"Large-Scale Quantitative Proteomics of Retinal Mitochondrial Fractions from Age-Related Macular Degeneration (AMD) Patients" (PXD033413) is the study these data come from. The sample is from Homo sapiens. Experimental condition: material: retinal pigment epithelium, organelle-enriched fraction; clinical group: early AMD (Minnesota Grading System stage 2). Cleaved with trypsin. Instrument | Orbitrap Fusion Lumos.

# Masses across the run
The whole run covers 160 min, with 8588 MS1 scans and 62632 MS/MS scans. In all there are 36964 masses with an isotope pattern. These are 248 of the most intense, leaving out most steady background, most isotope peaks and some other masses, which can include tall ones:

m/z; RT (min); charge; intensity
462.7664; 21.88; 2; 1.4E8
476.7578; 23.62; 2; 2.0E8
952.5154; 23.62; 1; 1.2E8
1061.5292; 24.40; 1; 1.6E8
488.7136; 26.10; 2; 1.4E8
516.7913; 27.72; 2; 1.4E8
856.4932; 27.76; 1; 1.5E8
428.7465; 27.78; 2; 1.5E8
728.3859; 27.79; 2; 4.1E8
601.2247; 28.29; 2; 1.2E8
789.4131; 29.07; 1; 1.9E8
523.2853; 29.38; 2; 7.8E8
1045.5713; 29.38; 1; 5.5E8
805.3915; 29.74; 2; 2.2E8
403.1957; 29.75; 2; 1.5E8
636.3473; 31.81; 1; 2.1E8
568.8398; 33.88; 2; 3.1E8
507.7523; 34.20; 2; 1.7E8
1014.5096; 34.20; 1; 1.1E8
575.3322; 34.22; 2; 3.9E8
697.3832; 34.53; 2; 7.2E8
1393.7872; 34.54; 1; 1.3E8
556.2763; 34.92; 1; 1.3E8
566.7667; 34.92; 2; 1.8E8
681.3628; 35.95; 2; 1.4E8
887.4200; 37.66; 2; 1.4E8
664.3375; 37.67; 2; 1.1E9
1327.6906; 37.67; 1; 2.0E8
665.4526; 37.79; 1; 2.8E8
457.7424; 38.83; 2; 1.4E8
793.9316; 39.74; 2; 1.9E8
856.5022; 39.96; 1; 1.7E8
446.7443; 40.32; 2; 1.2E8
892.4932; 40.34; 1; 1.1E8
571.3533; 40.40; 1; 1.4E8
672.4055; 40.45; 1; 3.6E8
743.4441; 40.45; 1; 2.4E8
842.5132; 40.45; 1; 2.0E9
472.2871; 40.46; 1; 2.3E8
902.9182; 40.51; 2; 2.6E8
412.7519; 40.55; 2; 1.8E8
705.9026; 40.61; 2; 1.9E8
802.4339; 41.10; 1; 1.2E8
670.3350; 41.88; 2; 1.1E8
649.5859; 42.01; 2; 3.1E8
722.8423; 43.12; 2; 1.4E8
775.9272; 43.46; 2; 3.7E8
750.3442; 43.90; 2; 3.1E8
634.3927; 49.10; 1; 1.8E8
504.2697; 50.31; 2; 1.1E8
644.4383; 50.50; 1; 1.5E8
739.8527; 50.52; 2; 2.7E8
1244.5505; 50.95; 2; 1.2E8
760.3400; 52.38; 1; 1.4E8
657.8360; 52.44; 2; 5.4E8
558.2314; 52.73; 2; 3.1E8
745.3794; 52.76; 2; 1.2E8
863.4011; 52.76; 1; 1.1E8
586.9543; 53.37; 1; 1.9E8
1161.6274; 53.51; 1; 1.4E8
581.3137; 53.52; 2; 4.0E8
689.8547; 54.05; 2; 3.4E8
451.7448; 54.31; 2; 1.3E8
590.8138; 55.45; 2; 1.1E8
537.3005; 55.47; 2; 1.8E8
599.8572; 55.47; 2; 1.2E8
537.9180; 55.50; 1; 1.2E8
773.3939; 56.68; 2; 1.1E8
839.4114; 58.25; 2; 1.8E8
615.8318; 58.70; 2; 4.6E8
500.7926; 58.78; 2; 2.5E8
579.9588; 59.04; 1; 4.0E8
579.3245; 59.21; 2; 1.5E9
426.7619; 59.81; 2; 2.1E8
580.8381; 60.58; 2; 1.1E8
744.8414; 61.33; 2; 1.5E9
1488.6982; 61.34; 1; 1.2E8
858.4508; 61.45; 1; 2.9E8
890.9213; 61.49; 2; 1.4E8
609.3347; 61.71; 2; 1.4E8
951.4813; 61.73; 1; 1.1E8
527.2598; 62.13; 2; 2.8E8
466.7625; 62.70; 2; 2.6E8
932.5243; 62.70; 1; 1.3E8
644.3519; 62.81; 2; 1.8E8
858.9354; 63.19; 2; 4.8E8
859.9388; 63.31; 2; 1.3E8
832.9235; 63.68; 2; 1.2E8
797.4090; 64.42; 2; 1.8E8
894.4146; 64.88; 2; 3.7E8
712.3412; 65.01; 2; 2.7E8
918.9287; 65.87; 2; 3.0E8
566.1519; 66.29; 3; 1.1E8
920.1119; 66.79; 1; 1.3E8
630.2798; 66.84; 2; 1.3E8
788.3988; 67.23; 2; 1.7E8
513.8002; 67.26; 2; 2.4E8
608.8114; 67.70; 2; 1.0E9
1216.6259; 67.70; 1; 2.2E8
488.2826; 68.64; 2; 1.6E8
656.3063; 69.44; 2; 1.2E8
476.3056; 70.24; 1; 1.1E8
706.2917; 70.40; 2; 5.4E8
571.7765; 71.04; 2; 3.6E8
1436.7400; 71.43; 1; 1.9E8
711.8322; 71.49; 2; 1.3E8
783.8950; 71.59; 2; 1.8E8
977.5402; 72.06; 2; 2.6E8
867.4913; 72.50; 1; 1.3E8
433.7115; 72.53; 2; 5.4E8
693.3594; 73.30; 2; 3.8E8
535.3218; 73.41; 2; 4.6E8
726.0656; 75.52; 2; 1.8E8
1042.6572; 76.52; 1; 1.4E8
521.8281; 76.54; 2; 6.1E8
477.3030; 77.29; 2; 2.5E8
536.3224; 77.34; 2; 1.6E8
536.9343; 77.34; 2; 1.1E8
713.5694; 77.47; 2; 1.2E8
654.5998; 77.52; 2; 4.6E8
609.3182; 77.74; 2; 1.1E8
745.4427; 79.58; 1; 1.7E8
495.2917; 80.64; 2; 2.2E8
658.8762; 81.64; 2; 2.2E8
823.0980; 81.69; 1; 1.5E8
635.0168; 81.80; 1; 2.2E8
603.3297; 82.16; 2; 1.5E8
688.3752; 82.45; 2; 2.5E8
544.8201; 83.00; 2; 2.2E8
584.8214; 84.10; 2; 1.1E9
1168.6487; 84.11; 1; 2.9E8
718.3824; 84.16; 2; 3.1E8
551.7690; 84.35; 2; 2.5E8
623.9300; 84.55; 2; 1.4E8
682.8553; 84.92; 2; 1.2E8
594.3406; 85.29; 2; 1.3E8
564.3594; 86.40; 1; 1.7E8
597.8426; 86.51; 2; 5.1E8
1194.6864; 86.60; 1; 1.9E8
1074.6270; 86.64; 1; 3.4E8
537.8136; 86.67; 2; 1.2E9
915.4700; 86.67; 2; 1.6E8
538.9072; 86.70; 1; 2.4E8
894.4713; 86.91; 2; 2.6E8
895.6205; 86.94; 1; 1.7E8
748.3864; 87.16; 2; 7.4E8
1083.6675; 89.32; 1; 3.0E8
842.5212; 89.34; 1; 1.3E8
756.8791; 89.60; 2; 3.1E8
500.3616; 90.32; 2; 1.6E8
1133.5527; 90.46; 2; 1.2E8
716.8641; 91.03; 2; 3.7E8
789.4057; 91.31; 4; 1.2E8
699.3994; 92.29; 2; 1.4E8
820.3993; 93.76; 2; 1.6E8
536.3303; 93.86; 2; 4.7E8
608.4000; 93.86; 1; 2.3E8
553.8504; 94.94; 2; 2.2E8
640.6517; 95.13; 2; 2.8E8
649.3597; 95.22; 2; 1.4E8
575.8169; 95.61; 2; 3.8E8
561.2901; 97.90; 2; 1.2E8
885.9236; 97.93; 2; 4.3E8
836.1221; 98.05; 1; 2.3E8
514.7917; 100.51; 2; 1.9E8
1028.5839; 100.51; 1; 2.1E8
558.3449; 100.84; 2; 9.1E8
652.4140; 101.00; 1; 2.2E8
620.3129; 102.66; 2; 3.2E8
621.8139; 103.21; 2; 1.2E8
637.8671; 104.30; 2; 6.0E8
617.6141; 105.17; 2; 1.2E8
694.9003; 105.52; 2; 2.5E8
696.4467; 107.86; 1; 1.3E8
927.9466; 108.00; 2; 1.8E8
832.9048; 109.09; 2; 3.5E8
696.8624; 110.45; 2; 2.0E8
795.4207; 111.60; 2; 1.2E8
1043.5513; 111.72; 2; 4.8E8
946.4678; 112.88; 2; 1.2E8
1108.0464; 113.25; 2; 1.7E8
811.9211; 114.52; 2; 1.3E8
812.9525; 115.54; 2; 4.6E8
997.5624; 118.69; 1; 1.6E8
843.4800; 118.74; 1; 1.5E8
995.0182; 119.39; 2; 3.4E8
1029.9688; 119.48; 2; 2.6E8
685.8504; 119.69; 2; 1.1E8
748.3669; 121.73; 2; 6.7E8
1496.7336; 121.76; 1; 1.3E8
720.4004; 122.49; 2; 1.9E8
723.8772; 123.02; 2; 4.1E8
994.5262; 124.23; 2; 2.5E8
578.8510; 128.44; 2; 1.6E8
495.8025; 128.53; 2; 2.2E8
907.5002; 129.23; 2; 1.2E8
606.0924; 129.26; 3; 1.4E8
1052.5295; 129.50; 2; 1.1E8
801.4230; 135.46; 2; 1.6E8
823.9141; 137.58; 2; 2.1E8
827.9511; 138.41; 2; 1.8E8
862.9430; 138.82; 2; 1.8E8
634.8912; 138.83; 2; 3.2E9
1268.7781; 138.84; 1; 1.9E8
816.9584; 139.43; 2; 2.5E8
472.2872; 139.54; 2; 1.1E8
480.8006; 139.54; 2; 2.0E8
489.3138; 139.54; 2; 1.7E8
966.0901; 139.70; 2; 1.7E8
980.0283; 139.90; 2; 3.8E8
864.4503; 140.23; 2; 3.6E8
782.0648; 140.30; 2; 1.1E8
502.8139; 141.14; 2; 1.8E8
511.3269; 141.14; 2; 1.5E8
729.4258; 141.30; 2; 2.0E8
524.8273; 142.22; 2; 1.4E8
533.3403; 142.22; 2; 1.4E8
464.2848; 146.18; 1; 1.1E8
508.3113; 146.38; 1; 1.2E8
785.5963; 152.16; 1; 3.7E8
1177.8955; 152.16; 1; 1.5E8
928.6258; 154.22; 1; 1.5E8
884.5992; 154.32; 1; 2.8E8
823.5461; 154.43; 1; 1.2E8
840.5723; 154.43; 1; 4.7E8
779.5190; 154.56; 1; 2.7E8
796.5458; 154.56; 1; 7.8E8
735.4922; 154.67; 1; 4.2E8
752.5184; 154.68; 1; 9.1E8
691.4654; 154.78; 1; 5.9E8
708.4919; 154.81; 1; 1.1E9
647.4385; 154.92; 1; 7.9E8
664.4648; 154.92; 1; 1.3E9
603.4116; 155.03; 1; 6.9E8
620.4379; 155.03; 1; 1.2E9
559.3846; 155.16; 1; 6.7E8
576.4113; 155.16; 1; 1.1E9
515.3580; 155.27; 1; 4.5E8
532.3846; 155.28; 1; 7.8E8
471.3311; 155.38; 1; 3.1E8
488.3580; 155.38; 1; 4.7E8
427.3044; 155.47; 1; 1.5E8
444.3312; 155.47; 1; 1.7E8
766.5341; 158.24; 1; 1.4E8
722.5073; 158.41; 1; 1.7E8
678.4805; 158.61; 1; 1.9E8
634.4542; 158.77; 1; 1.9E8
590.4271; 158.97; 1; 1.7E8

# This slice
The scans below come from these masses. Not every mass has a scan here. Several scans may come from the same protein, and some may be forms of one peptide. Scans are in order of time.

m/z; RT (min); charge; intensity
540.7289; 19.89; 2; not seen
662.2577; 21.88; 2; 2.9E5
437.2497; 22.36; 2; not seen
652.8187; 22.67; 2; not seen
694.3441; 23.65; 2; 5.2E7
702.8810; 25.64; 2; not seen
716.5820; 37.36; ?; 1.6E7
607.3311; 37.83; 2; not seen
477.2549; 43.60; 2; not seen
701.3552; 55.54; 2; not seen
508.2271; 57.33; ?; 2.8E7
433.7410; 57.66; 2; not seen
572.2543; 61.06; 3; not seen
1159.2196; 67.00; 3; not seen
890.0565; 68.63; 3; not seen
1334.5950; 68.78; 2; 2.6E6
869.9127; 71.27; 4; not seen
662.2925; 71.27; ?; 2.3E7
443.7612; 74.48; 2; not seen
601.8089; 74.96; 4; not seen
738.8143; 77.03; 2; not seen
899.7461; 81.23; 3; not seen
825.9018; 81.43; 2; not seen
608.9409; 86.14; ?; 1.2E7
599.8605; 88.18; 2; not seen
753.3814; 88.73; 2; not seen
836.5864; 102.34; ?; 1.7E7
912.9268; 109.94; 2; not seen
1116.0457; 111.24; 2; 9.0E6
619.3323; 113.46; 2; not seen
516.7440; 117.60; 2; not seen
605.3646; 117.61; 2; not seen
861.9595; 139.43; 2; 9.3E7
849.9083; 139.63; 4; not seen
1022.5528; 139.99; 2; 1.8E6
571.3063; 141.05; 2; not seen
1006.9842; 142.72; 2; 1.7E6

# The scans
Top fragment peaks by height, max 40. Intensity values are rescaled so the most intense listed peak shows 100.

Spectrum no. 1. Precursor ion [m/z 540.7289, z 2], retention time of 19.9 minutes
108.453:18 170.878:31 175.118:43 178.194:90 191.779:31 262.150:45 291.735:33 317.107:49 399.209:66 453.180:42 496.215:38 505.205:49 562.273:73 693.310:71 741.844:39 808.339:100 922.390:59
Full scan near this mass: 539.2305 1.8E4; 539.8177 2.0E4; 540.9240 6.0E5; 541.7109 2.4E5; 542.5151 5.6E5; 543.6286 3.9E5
Proposed sequence: ASNDMYHSR [99%]
Source protein: Cystatin-C (CST3, P01034)
Annotation:
- 808.339: y6
- 562.273: y4
- 693.310: y5
- 399.209: y3
- 922.390: y7
- 317.107: internal SND
- 505.205: y8++
- 262.150: y2
- 175.118: y1
- 453.180: y7-NH3++

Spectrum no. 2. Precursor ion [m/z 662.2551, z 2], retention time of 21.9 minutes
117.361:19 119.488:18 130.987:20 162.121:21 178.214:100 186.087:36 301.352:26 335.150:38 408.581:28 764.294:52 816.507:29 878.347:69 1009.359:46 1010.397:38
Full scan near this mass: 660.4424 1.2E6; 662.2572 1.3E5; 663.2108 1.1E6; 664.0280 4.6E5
Proposed sequence: ANEMNANEDC(cam)R [90%]
Source protein: Cytochrome P450 4V2 (CYP4V2, Q6ZWL3)
Annotation:
- 878.347: y7
- 764.294: y6
- 335.150: y2
- 186.087: b2

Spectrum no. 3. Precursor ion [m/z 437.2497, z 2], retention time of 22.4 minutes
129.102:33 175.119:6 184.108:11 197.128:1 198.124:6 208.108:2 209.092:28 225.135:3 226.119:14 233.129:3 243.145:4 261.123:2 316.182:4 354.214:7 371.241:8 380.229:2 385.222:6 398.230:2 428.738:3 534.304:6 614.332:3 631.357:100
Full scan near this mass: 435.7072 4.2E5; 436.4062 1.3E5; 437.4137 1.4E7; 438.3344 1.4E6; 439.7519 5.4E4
Proposed sequence: NKPYPVR [99%]
Source protein: Protein ERGIC-53 (LMAN1, P49257)
Annotation:
- 631.357: y5
- 226.119: b2-NH3
- 371.241: y3
- 354.214: y3-NH3
- 175.119: y1
- 534.304: y4
- 243.145: b2
- 316.182: y5++
- 233.129: internal PY-CO
- 225.135: b2-H2O
- 614.332: y5-NH3
- 428.738: prec-NH3++
- 261.123: internal PY
- 380.229: y6++
- 197.128: internal PV

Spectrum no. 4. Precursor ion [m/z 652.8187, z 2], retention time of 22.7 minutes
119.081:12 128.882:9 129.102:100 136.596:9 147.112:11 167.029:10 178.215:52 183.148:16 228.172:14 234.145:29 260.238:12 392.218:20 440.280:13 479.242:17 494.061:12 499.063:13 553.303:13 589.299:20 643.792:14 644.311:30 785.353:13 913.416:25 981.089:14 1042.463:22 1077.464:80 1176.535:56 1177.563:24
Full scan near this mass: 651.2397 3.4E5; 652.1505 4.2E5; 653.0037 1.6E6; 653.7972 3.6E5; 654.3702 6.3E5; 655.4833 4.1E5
Proposed sequence: KVD(-h2o)DGSELSSASK [35%]; or KVDD(-h2o)GSELSSASK [35%]; or KVDDGS(-h2o)ELSSASK [10%]; or none of these [20%]
Same sequence; the site is what is uncertain.
Source protein: Medium-wave-sensitive opsin 2 (OPN1MW2, P0DN77) (or a close relative)
Annotation (best match):
- 129.102: y1-H2O
- 1077.464: y11
- 1176.535: y12
- 644.311: prec-NH3++
- 234.145: y2
- 913.416: b9
- 392.218: y4
- 479.242: y5
- 228.172: b2
- 147.112: y1

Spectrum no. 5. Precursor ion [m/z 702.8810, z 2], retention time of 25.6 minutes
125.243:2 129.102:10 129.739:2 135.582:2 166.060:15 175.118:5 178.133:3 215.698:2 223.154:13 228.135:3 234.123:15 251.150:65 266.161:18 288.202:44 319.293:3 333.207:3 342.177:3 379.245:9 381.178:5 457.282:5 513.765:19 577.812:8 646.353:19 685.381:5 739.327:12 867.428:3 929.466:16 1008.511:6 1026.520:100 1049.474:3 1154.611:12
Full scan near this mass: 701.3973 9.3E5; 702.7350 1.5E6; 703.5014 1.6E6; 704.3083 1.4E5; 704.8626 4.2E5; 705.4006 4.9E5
Proposed sequence: LHKPPADSGVDLR [99%]
Source protein: Monocarboxylate transporter 4 (SLC16A3, O15427)
Annotation:
- 1026.520: y10
- 251.150: b2
- 288.202: y2
- 513.765: y10++
- 646.353: y6
- 266.161: internal HK
- 929.466: y9
- 223.154: a2
- 1154.611: y11
- 379.245: b3
- 577.812: y11++
- 1008.511: y10-H2O
- 175.118: y1
- 381.178: internal PPAD

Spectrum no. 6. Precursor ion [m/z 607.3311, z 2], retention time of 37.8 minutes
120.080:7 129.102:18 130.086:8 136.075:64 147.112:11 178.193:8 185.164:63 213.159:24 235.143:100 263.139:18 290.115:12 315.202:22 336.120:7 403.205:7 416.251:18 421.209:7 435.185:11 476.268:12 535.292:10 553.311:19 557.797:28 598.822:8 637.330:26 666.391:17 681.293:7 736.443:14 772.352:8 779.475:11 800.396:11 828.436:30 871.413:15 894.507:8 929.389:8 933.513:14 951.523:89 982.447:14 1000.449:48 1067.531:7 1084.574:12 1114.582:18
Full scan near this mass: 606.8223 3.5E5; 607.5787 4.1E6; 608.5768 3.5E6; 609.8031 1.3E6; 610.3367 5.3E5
Proposed sequence: VYGDIIHTPAK [99%]
Source protein: Succinate-semialdehyde dehydrogenase, mitochondrial (ALDH5A1, P51649)
Annotation:
- 235.143: a2
- 951.523: y9
- 136.075: imm(Y)
- 557.797: y10++
- 315.202: y3
- 553.311: y5
- 129.102: y1-H2O
- 416.251: y4
- 263.139: b2
- 1114.582: y10
- 666.391: y6
- 933.513: y9-H2O
- 476.268: y9++
- 147.112: y1
- 435.185: b4
- 779.475: y7
- 535.292: y5-H2O
- 598.822: prec-NH3++
- 130.086: y1-NH3
- 894.507: y8
- 336.120: internal YGD
- 1067.531: b10

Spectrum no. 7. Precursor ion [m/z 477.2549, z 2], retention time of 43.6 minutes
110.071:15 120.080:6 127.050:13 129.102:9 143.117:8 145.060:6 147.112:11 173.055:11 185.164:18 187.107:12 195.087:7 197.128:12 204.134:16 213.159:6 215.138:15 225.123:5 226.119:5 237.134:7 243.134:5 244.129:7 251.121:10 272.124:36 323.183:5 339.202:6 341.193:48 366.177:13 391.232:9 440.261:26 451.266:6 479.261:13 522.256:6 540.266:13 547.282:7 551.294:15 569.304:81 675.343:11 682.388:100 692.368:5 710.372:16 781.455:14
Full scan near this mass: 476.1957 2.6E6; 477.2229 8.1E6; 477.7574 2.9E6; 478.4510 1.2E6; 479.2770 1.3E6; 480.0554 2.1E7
Proposed sequence: unassigned

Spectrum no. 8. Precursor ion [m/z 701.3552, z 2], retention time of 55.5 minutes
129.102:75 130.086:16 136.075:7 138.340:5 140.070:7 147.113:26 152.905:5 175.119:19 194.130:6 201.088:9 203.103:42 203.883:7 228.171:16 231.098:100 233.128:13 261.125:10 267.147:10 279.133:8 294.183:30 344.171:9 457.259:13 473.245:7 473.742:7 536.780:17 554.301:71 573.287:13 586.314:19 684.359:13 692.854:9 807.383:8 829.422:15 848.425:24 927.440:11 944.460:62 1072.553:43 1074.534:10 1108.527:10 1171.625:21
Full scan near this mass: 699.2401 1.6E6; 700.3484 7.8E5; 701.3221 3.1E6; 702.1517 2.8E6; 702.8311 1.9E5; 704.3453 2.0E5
Proposed sequence: TEVKDFQPYFK [99%]
Source protein: Peroxiredoxin-like 2A (PRXL2A, Q9BRX8)
Annotation:
- 231.098: b2
- 129.102: y1-H2O
- 554.301: y4
- 944.460: y7
- 1072.553: y8
- 203.103: a2
- 294.183: y2
- 147.113: y1
- 848.425: b7
- 1171.625: y9
- 586.314: y9++
- 536.780: y8++
- 228.171: internal VK
- 130.086: y1-NH3
- 829.422: y6
- 573.287: b5
- 233.128: internal PY-CO
- 927.440: b8-H2O
- 1108.527: b9
- 261.125: internal PY
- 692.854: prec-NH3++
- 473.742: b8++ isotope
- 473.245: b8++
- 136.075: imm(Y)

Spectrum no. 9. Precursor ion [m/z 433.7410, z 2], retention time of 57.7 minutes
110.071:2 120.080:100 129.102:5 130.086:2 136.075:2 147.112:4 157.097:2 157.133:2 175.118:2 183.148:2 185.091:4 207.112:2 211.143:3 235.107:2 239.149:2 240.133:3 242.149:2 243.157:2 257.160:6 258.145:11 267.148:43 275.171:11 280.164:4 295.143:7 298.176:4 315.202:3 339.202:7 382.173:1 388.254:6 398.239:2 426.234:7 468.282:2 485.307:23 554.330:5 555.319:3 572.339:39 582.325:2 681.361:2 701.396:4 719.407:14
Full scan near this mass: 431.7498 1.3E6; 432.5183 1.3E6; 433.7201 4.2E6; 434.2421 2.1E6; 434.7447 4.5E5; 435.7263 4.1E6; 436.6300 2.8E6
Proposed sequence: FFSPLQK [99%]
Source protein: 2,4-dienoyl-CoA reductase [(3E)-enoyl-CoA-producing], mitochondrial (DECR1, Q16698)
Annotation:
- 120.080: imm(F)
- 267.148: a2
- 572.339: y5
- 485.307: y4
- 719.407: y6
- 275.171: y2
- 258.145: y2-NH3
- 295.143: b2
- 339.202: internal PLQ
- 426.234: internal SPLQ
- 257.160: y2-H2O
- 388.254: y3
- 554.330: y5-H2O
- 129.102: y1-H2O
- 298.176: internal SPL
- 147.112: y1
- 701.396: y6-H2O
- 185.091: internal SP
- 280.164: internal SPL-H2O
- 211.143: internal PL
- 157.097: internal SP-CO
- 130.086: y1-NH3
- 243.157: y4++
- 235.107: internal FS
- 207.112: internal FS-CO
- 183.148: internal PL-CO
- 468.282: y4-NH3
- 242.149: internal LQ
- 382.173: b3

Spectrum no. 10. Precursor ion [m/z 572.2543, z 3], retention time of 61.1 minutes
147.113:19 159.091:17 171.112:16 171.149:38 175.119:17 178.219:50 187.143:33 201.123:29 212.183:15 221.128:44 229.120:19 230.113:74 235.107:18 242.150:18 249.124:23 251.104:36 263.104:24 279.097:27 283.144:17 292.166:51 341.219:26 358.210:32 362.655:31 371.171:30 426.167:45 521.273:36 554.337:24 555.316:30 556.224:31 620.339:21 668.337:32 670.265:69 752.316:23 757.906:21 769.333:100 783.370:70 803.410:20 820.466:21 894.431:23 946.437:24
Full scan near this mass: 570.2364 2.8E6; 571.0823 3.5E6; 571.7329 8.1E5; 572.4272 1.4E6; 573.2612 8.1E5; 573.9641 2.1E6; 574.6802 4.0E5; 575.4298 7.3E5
Proposed sequence: no confident match

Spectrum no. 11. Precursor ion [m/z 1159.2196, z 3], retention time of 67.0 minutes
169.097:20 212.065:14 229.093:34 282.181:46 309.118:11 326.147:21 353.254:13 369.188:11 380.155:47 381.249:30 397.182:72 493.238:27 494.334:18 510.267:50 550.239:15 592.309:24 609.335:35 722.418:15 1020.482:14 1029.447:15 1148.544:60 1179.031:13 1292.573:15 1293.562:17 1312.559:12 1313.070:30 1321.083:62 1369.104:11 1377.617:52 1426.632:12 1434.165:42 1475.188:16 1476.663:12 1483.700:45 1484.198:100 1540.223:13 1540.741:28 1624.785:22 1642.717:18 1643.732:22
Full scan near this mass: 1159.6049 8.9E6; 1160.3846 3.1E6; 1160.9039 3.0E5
Proposed sequence: NNPAIVIIGNNGQIHYDHQNDGASQALASC(cam)QR [90%]
Source protein: Protein ERGIC-53 (LMAN1, P49257)
Annotation:
- 1484.198: y27++ isotope
- 397.182: b4
- 1321.083: y24++
- 1148.544: y11
- 1377.617: y13
- 510.267: b5
- 380.155: b4-NH3
- 282.181: internal PAI
- 1483.700: y27++
- 1434.165: y26++
- 609.335: b6
- 229.093: b2
- 1313.070: y24-NH3++ isotope
- 381.249: internal PAIV
- 493.238: b5-NH3
- 592.309: b6-NH3
- 1643.732: y15 isotope
- 326.147: b3
- 169.097: internal PA
- 494.334: internal PAIVI
- 1642.717: y15
- 1475.188: y27-NH3++
- 1029.447: y18++
- 1292.573: y23++
- 722.418: b7
- 550.239: y4
- 1020.482: y9
- 212.065: b2-NH3
- 1540.223: y28++
- 1312.559: y24-NH3++
- 369.188: a4
- 309.118: b3-NH3
- 1369.104: y25-NH3++

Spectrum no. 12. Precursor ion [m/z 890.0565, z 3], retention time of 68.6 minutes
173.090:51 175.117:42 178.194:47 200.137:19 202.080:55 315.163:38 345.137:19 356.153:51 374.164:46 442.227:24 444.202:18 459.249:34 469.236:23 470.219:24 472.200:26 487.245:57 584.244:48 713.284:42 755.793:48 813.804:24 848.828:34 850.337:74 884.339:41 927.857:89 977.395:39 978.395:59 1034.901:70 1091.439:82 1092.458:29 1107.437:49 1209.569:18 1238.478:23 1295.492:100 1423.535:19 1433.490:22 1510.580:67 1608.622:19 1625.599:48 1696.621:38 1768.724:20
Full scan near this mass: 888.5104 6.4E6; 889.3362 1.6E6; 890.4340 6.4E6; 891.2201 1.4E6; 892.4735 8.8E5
Proposed sequence: TASNIIDVSAADSQGMEQHEYMDR [99%]
Source protein: Ragulator complex protein LAMTOR1 (LAMTOR1, Q6IAA8)
Annotation:
- 1295.492: y10
- 927.857: y16++
- 1091.439: y19++
- 850.337: y6
- 1034.901: y18++
- 1510.580: y12
- 978.395: y7
- 487.245: b5
- 202.080: internal SN
- 356.153: b4-H2O
- 173.090: b2
- 1107.437: y8
- 1625.599: y13
- 755.793: y12++
- 584.244: y4
- 374.164: b4
- 713.284: y5
- 175.117: y1
- 884.339: y15++
- 977.395: y17++
- 1696.621: y14
- 315.163: internal SNI
- 848.828: y14++
- 459.249: a5
- 470.219: b5-NH3
- 469.236: b5-H2O
- 1238.478: y9
- 345.137: internal SAAD
- 1423.535: y11

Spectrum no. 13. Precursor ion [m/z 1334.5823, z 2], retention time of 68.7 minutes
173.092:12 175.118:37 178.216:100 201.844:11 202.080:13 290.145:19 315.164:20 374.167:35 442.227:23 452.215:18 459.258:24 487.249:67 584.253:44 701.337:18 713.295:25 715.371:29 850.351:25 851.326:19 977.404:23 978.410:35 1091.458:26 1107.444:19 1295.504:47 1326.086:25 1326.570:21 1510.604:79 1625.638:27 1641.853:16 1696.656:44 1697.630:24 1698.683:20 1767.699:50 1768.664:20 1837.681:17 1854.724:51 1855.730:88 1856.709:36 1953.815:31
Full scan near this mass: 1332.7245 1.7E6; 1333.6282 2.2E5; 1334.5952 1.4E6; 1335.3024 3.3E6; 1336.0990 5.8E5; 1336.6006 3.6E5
The same neutral mass as scan 12, in a different charge state and at about the same time. Shared peaks include scan 12's y6, y7, y8, y10, y12, y14, y17++ and y19++.
Proposed sequence: TASNIIDVSAADSQGMEQHEYMDR [99%]
Source protein: Ragulator complex protein LAMTOR1 (LAMTOR1, Q6IAA8)
Annotation:
- 1855.730: y16 isotope
- 1510.604: y12
- 487.249: b5
- 1854.724: y16
- 1767.699: y15
- 1295.504: y10
- 584.253: y4
- 1696.656: y14
- 175.118: y1
- 978.410: y7
- 374.167: b4
- 1953.815: y17
- 715.371: b7
- 1625.638: y13
- 1091.458: y19++
- 850.351: y6
- 1326.086: prec-NH3++
- 713.295: y5
- 459.258: a5
- 977.404: y17++
- 315.164: internal SNI
- 1107.444: y8
- 290.145: y2
- 1837.681: y16-NH3
- 202.080: internal SN
- 173.092: b2

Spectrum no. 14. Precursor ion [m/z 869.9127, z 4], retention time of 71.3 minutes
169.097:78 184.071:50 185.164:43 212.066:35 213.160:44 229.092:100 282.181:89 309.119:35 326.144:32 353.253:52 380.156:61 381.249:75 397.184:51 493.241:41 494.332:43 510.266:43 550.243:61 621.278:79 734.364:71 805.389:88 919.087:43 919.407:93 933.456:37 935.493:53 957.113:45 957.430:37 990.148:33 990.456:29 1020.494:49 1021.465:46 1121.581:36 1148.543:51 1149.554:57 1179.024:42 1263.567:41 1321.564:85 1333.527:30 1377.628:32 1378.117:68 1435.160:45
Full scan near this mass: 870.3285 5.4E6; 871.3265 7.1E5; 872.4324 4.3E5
Against scan 11, this peptide measures about 0.98 Da heavier. Shared peaks include scan 11's b2, b3, b4, b5, y4, y9, y11 and y13. Shifted by that mass, divided by the ion's charge: scan 11's y24++ to 1321.564.
Proposed sequence: NNPAIVIIGNN(deam)GQIHYDHQNDGASQALASC(cam)QR [55%]; or NNPAIVIIGNNGQ(deam)IHYDHQNDGASQALASC(cam)QR [15%]; or NNPAIVIIGN(deam)NGQIHYDHQNDGASQALASC(cam)QR [10%]; or NNPAIVIIGNNGQIHYDHQ(deam)NDGASQALASC(cam)QR [5%]
Same sequence; the site is what is uncertain.
Source protein: Protein ERGIC-53 (LMAN1, P49257)
Annotation (best match):
- 229.092: b2
- 282.181: internal PAI
- 805.389: y7
- 1321.564: y24++
- 621.278: y5
- 169.097: internal PA
- 381.249: internal PAIV
- 734.364: y6
- 1378.117: y25++
- 550.243: y4
- 380.156: b4-NH3
- 1149.554: y11 isotope
- 1148.543: y11
- 397.184: b4
- 1020.494: y9
- 213.160: internal IV
- 185.164: internal IV-CO
- 510.266: b5
- 919.087: y25+++
- 494.332: internal PAIVI
- 1263.567: y12
- 493.241: b5-NH3
- 933.456: y8
- 1121.581: b11
- 212.066: b2-NH3
- 309.119: b3-NH3
- 1377.628: y13
- 326.144: b3

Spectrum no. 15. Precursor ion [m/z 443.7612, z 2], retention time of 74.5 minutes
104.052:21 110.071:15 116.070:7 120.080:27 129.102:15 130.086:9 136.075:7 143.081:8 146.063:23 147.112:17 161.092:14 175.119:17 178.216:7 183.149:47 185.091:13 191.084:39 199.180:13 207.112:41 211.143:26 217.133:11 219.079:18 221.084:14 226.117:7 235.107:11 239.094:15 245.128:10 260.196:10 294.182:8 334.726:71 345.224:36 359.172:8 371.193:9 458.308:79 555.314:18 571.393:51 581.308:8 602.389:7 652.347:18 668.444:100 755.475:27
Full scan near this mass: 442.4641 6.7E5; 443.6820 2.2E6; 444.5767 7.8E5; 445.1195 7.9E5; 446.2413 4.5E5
Proposed sequence: MSPLLGLR [99%]
Source protein: Aquaporin-11 (AQP11, Q8NBQ7)
Annotation:
- 668.444: y6
- 458.308: y4
- 334.726: y6++
- 571.393: y5
- 183.149: internal PL-CO
- 191.084: a2
- 345.224: y3
- 755.475: y7
- 211.143: internal PL
- 104.052: imm(M)
- 219.079: b2
- 175.119: y1
- 185.091: internal SP
- 581.308: b6-H2O

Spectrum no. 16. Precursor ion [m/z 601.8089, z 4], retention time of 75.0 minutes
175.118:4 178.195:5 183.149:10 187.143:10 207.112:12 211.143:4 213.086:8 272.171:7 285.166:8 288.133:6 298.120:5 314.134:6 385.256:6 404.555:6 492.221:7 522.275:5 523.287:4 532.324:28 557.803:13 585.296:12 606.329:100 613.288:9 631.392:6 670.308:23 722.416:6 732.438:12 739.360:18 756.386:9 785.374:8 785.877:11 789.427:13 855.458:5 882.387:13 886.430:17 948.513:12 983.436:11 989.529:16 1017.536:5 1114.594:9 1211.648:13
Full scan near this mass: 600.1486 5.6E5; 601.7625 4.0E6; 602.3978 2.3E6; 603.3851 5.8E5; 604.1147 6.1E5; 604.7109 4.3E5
Proposed sequence: RQPC(cam)AGPDTPIPPASHFSLSLR [90%]
Source protein: Inositol polyphosphate 5-phosphatase K (INPP5K, Q9BT40)
Annotation:
- 606.329: y11++
- 670.308: b6
- 557.803: y10++
- 1211.648: y11
- 882.387: b8
- 585.296: a5
- 983.436: b9
- 183.149: internal PI-CO
- 1114.594: y10
- 613.288: b5
- 285.166: b2
- 213.086: internal PD
- 492.221: b9++
- 722.416: y6
- 404.555: y11+++
- 314.134: internal PDT
- 1017.536: y9
- 175.118: y1
- 211.143: internal PI

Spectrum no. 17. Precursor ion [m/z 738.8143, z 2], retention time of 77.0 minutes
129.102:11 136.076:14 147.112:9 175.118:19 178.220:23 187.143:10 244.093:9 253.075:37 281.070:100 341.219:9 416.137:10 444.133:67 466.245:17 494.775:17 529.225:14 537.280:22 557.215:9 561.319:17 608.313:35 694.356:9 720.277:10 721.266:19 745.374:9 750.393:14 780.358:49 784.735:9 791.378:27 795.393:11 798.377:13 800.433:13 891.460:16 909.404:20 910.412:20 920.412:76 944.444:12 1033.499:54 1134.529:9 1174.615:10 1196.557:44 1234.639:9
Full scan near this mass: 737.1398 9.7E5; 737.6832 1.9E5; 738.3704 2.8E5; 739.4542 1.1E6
Proposed sequence: C(pyrocam)HYIEDDC(cam)LLR [75%]; or none of these [25%]
Source protein: ATP synthase subunit s, mitochondrial (DMAC2L, Q99766), if the peptide is right
Annotation:
- 281.070: b2
- 920.412: y7
- 444.133: b3
- 1033.499: y8
- 1196.557: y9
- 253.075: a2
- 791.378: y6
- 175.118: y1
- 561.319: y4
- 529.225: a4
- 136.076: imm(Y)
- 416.137: a3
- 557.215: b4

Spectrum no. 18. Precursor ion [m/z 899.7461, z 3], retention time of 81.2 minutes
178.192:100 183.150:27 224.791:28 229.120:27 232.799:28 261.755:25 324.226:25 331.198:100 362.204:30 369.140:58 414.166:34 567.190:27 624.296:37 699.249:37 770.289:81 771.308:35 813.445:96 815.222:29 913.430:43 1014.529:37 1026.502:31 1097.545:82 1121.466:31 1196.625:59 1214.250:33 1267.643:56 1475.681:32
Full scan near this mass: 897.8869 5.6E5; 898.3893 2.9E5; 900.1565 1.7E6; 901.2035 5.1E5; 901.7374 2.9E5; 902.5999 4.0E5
Proposed sequence: (pyro)-QGAESDQAEPIIC(cam)SSGAEAPANSLPSK [60%]; or none of these [40%]
Source protein: Mitochondrial antiviral-signaling protein (MAVS, Q7Z434), if the peptide is right
Annotation:
- 331.198: y3
- 813.445: y8
- 770.289: b8
- 369.140: b4
- 699.249: b7
- 1475.681: y15
- 324.226: internal PII
Looks chimeric with: YQQLAVALDSSYVTNK [z=2] - y3 362.204, y8 913.430, y9 1026.502, y10 1097.545

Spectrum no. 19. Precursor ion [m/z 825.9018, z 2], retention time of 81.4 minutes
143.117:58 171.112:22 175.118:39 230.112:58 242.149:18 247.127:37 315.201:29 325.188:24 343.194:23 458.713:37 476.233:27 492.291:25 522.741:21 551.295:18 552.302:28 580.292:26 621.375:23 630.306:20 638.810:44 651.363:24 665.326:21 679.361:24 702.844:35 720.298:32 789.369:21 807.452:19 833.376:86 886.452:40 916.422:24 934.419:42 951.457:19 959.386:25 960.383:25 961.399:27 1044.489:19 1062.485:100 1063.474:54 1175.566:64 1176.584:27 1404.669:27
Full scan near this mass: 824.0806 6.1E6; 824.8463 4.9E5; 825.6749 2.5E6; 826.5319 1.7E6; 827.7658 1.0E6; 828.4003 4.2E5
Proposed sequence: KAC(cam)GDSTLTQITAGLD [90%]
Source protein: Guanine nucleotide-binding protein G(I)/G(S)/G(T) subunit beta-2 (GNB2, P62879)
Annotation:
- 1062.485: b10
- 833.376: b8
- 1175.566: b11
- 143.117: internal GL-CO
- 230.112: internal TQ
- 638.810: b12++
- 934.419: b9
- 458.713: b9-H2O++
- 247.127: y2
- 702.844: b14++
- 720.298: b7
- 1404.669: b14
- 476.233: y5
- 916.422: b9-H2O
- 325.188: internal LTQ-H2O
- 343.194: internal LTQ
- 171.112: internal GL
- 522.741: b10-H2O++
- 665.326: b13-H2O++
- 630.306: b12-NH3++
- 242.149: internal QI

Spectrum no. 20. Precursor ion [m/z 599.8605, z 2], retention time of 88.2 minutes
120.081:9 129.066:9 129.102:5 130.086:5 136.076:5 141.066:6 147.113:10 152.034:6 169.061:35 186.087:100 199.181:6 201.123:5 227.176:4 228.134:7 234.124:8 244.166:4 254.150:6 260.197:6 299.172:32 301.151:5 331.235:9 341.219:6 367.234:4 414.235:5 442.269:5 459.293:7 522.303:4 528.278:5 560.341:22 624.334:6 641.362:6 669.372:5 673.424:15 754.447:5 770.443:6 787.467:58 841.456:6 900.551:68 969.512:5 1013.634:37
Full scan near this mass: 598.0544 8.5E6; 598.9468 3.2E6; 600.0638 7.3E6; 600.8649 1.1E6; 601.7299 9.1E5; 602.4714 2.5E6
Proposed sequence: GQILNLTQALK [99%]
Source protein: Phosphatidylinositol 4-kinase type 2-alpha (PI4K2A, Q9BTU6)
Annotation:
- 186.087: b2
- 900.551: y8
- 787.467: y7
- 1013.634: y9
- 169.061: b2-NH3
- 299.172: b3
- 560.341: y5
- 673.424: y6
- 147.113: y1
- 331.235: y3
- 459.293: y4
- 228.134: internal LN
- 770.443: y7-NH3
- 199.181: internal IL-CO
- 341.219: internal ILN
- 260.197: y2
- 414.235: internal LTQA
- 301.151: internal TQA
- 129.102: y1-H2O
- 130.086: y1-NH3
- 442.269: y4-NH3
- 227.176: internal IL

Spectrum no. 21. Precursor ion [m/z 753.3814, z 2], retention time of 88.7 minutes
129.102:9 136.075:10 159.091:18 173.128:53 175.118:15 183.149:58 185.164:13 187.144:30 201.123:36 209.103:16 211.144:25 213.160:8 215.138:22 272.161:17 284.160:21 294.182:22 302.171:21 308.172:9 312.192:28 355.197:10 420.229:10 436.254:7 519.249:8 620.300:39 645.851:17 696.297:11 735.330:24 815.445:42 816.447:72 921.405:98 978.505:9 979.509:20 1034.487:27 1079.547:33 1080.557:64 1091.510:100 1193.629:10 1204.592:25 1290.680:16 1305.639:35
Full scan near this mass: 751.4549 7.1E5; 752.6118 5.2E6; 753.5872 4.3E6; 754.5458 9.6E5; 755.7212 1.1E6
Proposed sequence: TVTLGIWDTAGSER [99%]
Source protein: Ras-related protein Rab-24 (RAB24, Q969Q5)
Annotation:
- 1091.510: y10
- 921.405: y8
- 173.128: a2
- 620.300: y6
- 201.123: b2
- 1305.639: y12
- 187.144: internal TL-CO
- 1034.487: y9
- 1204.592: y11
- 735.330: y7
- 215.138: internal TL
- 302.171: b3
- 284.160: b3-H2O
- 159.091: imm(W)
- 272.161: internal TLG
- 175.118: y1
- 519.249: y5

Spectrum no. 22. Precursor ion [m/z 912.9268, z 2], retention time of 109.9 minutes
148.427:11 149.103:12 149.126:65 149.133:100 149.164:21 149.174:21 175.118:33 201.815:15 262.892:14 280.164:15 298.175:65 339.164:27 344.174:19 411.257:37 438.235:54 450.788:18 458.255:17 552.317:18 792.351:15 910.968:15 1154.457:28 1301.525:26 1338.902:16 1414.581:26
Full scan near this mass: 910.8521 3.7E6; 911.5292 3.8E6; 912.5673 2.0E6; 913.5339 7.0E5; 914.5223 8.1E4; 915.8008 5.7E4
Proposed sequence: no reliable match

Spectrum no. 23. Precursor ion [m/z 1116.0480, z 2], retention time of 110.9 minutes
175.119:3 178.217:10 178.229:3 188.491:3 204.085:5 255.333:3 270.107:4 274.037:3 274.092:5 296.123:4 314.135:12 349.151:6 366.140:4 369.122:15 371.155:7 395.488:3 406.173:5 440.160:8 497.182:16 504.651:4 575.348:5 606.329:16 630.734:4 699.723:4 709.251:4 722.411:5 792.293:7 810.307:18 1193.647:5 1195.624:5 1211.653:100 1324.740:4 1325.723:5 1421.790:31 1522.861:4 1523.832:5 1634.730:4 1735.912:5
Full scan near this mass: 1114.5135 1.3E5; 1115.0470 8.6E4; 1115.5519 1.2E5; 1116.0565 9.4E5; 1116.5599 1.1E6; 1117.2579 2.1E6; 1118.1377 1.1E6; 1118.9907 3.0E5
Compared with scan 16, this peptide measures about 173.13 Da lighter. The peaks in common include that scan's y1, y6, y11 and y11++. Moved by the same mass: that scan's b5 to 440.160 (b4 here), b6 to 497.182 (b5 here), b8 to 709.251 (b7 here), b9 to 810.307 (b8 here).
Proposed sequence: (pyro)-QPC(cam)AGPDTPIPPASHFSLSLR [99%]
Source protein: Inositol polyphosphate 5-phosphatase K (INPP5K, Q9BT40)
Annotation:
- 1211.653: y11
- 1421.790: y13
- 810.307: b8
- 606.329: y11++
- 497.182: b5
- 369.122: b3
- 314.135: internal PDT
- 440.160: b4
- 792.293: b8-H2O
- 371.155: internal GPDT
- 722.411: y6
- 1193.647: y11-H2O
- 575.348: y5
- 709.251: b7
- 1324.740: y12
- 270.107: internal GPD
- 296.123: internal PDT-H2O
- 175.119: y1

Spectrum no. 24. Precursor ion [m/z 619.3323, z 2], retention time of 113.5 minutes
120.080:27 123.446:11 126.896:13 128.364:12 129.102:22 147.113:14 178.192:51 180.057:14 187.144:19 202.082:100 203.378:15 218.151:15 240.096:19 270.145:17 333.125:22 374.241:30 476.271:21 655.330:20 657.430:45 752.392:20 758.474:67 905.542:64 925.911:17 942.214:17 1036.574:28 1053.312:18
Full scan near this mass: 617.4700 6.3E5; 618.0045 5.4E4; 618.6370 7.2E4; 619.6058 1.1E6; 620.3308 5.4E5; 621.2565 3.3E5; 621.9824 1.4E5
Proposed sequence: SNMFTGLINLK [99%]
Source protein: Toll-like receptor 3 (TLR3, O15455)
Annotation:
- 202.082: b2
- 758.474: y7
- 905.542: y8
- 657.430: y6
- 374.241: y3
- 1036.574: y9
- 120.080: imm(F)
- 129.102: y1-H2O
- 333.125: b3
- 147.113: y1

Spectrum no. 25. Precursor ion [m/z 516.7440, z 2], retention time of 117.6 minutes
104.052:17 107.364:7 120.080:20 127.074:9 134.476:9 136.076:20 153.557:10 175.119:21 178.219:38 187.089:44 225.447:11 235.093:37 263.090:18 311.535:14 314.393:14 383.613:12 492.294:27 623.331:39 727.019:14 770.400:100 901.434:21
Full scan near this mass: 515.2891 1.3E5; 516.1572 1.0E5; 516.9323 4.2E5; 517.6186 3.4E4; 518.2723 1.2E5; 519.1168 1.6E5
Proposed sequence: MMFMGFIR [99%]
Source protein: Peroxiredoxin-like 2A (PRXL2A, Q9BRX8)
Annotation:
- 770.400: y6
- 623.331: y5
- 235.093: a2
- 492.294: y4
- 901.434: y7
- 175.119: y1
- 120.080: imm(F)
- 263.090: b2
- 104.052: imm(M)

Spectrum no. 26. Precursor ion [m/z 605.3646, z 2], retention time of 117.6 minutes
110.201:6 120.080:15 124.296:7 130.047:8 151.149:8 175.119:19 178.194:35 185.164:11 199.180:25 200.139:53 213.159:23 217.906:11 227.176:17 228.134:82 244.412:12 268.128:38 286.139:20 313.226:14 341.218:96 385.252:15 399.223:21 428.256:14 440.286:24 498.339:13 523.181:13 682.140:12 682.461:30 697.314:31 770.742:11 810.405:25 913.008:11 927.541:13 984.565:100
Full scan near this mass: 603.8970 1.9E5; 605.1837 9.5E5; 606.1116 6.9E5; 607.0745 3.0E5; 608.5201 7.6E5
Proposed sequence: unknown

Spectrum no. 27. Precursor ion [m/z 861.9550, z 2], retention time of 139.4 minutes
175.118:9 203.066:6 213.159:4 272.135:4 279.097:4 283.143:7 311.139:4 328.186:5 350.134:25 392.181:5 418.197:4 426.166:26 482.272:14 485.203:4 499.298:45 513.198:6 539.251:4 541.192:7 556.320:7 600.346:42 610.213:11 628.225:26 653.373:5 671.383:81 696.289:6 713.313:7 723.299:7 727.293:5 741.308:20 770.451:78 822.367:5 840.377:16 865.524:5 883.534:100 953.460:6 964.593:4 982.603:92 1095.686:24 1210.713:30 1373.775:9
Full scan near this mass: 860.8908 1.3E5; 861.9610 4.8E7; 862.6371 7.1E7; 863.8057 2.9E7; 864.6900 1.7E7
Proposed sequence: SDFYDIVLVATPLNR [99%]
Source protein: Prenylcysteine oxidase 1 (PCYOX1, Q9UHG3)
Annotation:
- 883.534: y8
- 982.603: y9
- 671.383: y6
- 770.451: y7
- 499.298: y4
- 600.346: y5
- 1210.713: y11
- 628.225: b5
- 426.166: internal DFY
- 350.134: b3
- 1095.686: y10
- 741.308: b6
- 840.377: b7
- 482.272: y4-NH3
- 610.213: b5-H2O
- 175.118: y1
- 1373.775: y12
- 723.299: b6-H2O
- 713.313: a6
- 283.143: internal FY-CO
- 541.192: internal DFYD
- 513.198: b4
- 953.460: b8
- 203.066: b2
- 653.373: y6-H2O
- 822.367: b7-H2O
- 865.524: y8-H2O
- 328.186: internal DIV
- 392.181: internal YDI
- 311.139: internal FY
- 964.593: y9-H2O
- 272.135: y2-NH3
- 485.203: a4
- 213.159: internal IV
- 279.097: internal YD
- 539.251: internal FYDI

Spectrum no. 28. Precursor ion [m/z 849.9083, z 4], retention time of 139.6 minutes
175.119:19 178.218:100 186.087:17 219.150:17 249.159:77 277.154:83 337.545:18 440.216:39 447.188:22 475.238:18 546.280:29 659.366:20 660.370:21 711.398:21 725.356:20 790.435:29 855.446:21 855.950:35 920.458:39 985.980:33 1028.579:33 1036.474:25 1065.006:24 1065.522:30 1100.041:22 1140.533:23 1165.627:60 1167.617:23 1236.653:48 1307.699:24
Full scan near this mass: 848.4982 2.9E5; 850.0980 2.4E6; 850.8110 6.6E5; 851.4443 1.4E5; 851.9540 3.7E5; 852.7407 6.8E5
Proposed sequence: LYYLN(deam)GIEC(cam)AASAMEMSAIAAHNAALLAYHR [40%]; or none of these [60%]
Source protein: Prenylcysteine oxidase 1 (PCYOX1, Q9UHG3), if the peptide is right
Annotation:
- 277.154: b2
- 249.159: a2
- 1165.627: y10
- 1236.653: y11
- 440.216: b3
- 855.950: y16++ isotope
- 1028.579: y9
- 546.280: y4
- 1307.699: y12
- 1100.041: y21++
- 855.446: y16++
- 659.366: y5
- 725.356: b6
- 175.119: y1
- 475.238: y3
- 186.087: internal NA

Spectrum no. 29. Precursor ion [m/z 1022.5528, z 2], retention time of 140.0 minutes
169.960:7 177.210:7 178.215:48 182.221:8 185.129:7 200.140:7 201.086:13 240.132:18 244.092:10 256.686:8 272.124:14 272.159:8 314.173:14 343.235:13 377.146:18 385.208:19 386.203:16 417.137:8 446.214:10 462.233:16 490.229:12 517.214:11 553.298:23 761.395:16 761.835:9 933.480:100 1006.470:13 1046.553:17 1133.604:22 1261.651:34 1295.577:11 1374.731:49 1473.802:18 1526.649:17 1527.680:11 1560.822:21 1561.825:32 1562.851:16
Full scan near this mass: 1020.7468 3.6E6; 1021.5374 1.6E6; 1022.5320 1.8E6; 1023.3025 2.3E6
Proposed sequence: LAEAVSVIQSIPIFNETGR [99%]
Source protein: Very-long-chain (3R)-3-hydroxyacyl-CoA dehydratase 3 (HACD3, Q9P035)
Annotation:
- 933.480: y8
- 1374.731: y12
- 1261.651: y11
- 1561.825: y14 isotope
- 553.298: b6-H2O
- 1133.604: y10
- 1560.822: y14
- 385.208: b4
- 1473.802: y13
- 1046.553: y9
- 462.233: y4
- 272.124: internal AEA
- 314.173: b3
- 201.086: internal AE
- 244.092: internal NE
- 185.129: b2

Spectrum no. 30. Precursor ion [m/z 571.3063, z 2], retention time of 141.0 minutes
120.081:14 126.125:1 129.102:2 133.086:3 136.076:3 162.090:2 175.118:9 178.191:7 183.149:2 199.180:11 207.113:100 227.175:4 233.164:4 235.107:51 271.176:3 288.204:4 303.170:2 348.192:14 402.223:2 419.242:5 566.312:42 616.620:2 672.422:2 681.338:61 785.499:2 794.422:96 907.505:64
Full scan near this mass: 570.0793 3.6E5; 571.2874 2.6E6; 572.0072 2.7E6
Proposed sequence: SFILDFMLR [70%]; or SFLLDFMLR [30%]
Leucine and isoleucine cannot be told apart here.
Source protein: Atlastin-3 (ATL3, Q6DD88) (or a close relative)
Annotation (best match):
- 207.113: a2
- 794.422: y6
- 907.505: y7
- 681.338: y5
- 235.107: b2
- 566.312: y4
- 348.192: b3
- 120.081: imm(F)
- 199.180: internal IL-CO
- 175.118: y1
- 419.242: y3
- 227.175: internal IL
- 288.204: y2
- 271.176: y2-NH3

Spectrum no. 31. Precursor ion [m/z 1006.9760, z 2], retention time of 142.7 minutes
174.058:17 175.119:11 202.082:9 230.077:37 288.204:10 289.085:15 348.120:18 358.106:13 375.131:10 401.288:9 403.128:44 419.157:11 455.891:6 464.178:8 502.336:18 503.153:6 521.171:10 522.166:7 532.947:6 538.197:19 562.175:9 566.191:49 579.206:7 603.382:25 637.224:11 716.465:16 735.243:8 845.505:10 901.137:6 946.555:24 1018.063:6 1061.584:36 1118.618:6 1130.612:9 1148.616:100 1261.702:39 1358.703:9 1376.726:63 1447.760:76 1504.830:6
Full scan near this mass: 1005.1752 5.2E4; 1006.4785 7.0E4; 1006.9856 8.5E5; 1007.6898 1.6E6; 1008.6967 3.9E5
Proposed sequence: (ac)-MDNYADLSDTELTTLLR [99%]
Source protein: Emerin (EMD, P50402)
Annotation:
- 1148.616: y10
- 1447.760: y13
- 1376.726: y12
- 566.191: b4
- 403.128: b3
- 1261.702: y11
- 230.077: internal DN
- 1061.584: y9
- 603.382: y5
- 946.555: y8
- 538.197: a4
- 502.336: y4
- 174.058: b1
- 716.465: y6
- 289.085: b2
- 175.119: y1
- 637.224: b5
- 375.131: a3
- 845.505: y7
- 288.204: y2
- 202.082: internal DN-CO
- 1358.703: y12-H2O
- 401.288: y3
- 1130.612: y10-H2O
- 464.178: internal DNYA

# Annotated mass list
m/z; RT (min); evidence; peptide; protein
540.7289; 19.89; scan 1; ASNDMYHSR; CST3
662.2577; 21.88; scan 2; ANEMNANEDC(cam)R; CYP4V2
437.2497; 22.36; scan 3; NKPYPVR; LMAN1
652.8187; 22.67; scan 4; KVD(-h2o)DGSELSSASK (site uncertain); OPN1MW2 (or a close relative)
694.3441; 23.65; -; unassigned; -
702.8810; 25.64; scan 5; LHKPPADSGVDLR; SLC16A3
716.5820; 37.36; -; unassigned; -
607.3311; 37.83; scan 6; VYGDIIHTPAK; ALDH5A1
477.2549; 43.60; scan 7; unassigned; -
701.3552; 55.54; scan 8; TEVKDFQPYFK; PRXL2A
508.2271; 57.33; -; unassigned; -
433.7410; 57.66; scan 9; FFSPLQK; DECR1
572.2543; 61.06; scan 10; unassigned; -
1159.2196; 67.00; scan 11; NNPAIVIIGNNGQIHYDHQNDGASQALASC(cam)QR; LMAN1
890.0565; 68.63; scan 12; TASNIIDVSAADSQGMEQHEYMDR; LAMTOR1
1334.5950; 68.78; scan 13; TASNIIDVSAADSQGMEQHEYMDR; LAMTOR1
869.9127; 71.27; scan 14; NNPAIVIIGNN(deam)GQIHYDHQNDGASQALASC(cam)QR (site uncertain); LMAN1
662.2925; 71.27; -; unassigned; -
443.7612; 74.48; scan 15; MSPLLGLR; AQP11
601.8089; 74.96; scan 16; RQPC(cam)AGPDTPIPPASHFSLSLR; INPP5K
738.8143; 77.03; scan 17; C(pyrocam)HYIEDDC(cam)LLR (uncertain); DMAC2L, if the peptide is right
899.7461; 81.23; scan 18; (pyro)-QGAESDQAEPIIC(cam)SSGAEAPANSLPSK (uncertain); MAVS, if the peptide is right
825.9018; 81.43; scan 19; KAC(cam)GDSTLTQITAGLD; GNB2
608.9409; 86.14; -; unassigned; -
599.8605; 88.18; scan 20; GQILNLTQALK; PI4K2A
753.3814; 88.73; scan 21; TVTLGIWDTAGSER; RAB24
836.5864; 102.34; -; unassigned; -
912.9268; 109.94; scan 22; unassigned; -
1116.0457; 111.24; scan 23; (pyro)-QPC(cam)AGPDTPIPPASHFSLSLR; INPP5K
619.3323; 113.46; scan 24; SNMFTGLINLK; TLR3
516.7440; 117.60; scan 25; MMFMGFIR; PRXL2A
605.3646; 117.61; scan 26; unassigned; -
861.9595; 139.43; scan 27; SDFYDIVLVATPLNR; PCYOX1
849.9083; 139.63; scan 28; LYYLN(deam)GIEC(cam)AASAMEMSAIAAHNAALLAYHR (only a guess); PCYOX1, if the peptide is right
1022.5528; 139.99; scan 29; LAEAVSVIQSIPIFNETGR; HACD3
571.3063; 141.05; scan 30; SFILDFMLR (I or L uncertain); ATL3 (or a close relative)
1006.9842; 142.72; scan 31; (ac)-MDNYADLSDTELTTLLR; EMD

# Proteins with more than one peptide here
- Scans 3, 11 and 14: 2 peptides of Protein ERGIC-53 (LMAN1, P49257). These scans cover residues 161-192 and 196-202 of its 510 residues.
- Scans 8 and 25: 2 peptides of Peroxiredoxin-like 2A (PRXL2A, Q9BRX8). These scans cover residues 119-129 and 148-155 of its 229 residues.
- Scans 16 and 23: 2 peptides of Inositol polyphosphate 5-phosphatase K (INPP5K, Q9BT40). These scans cover residues 277-298 of its 448 residues.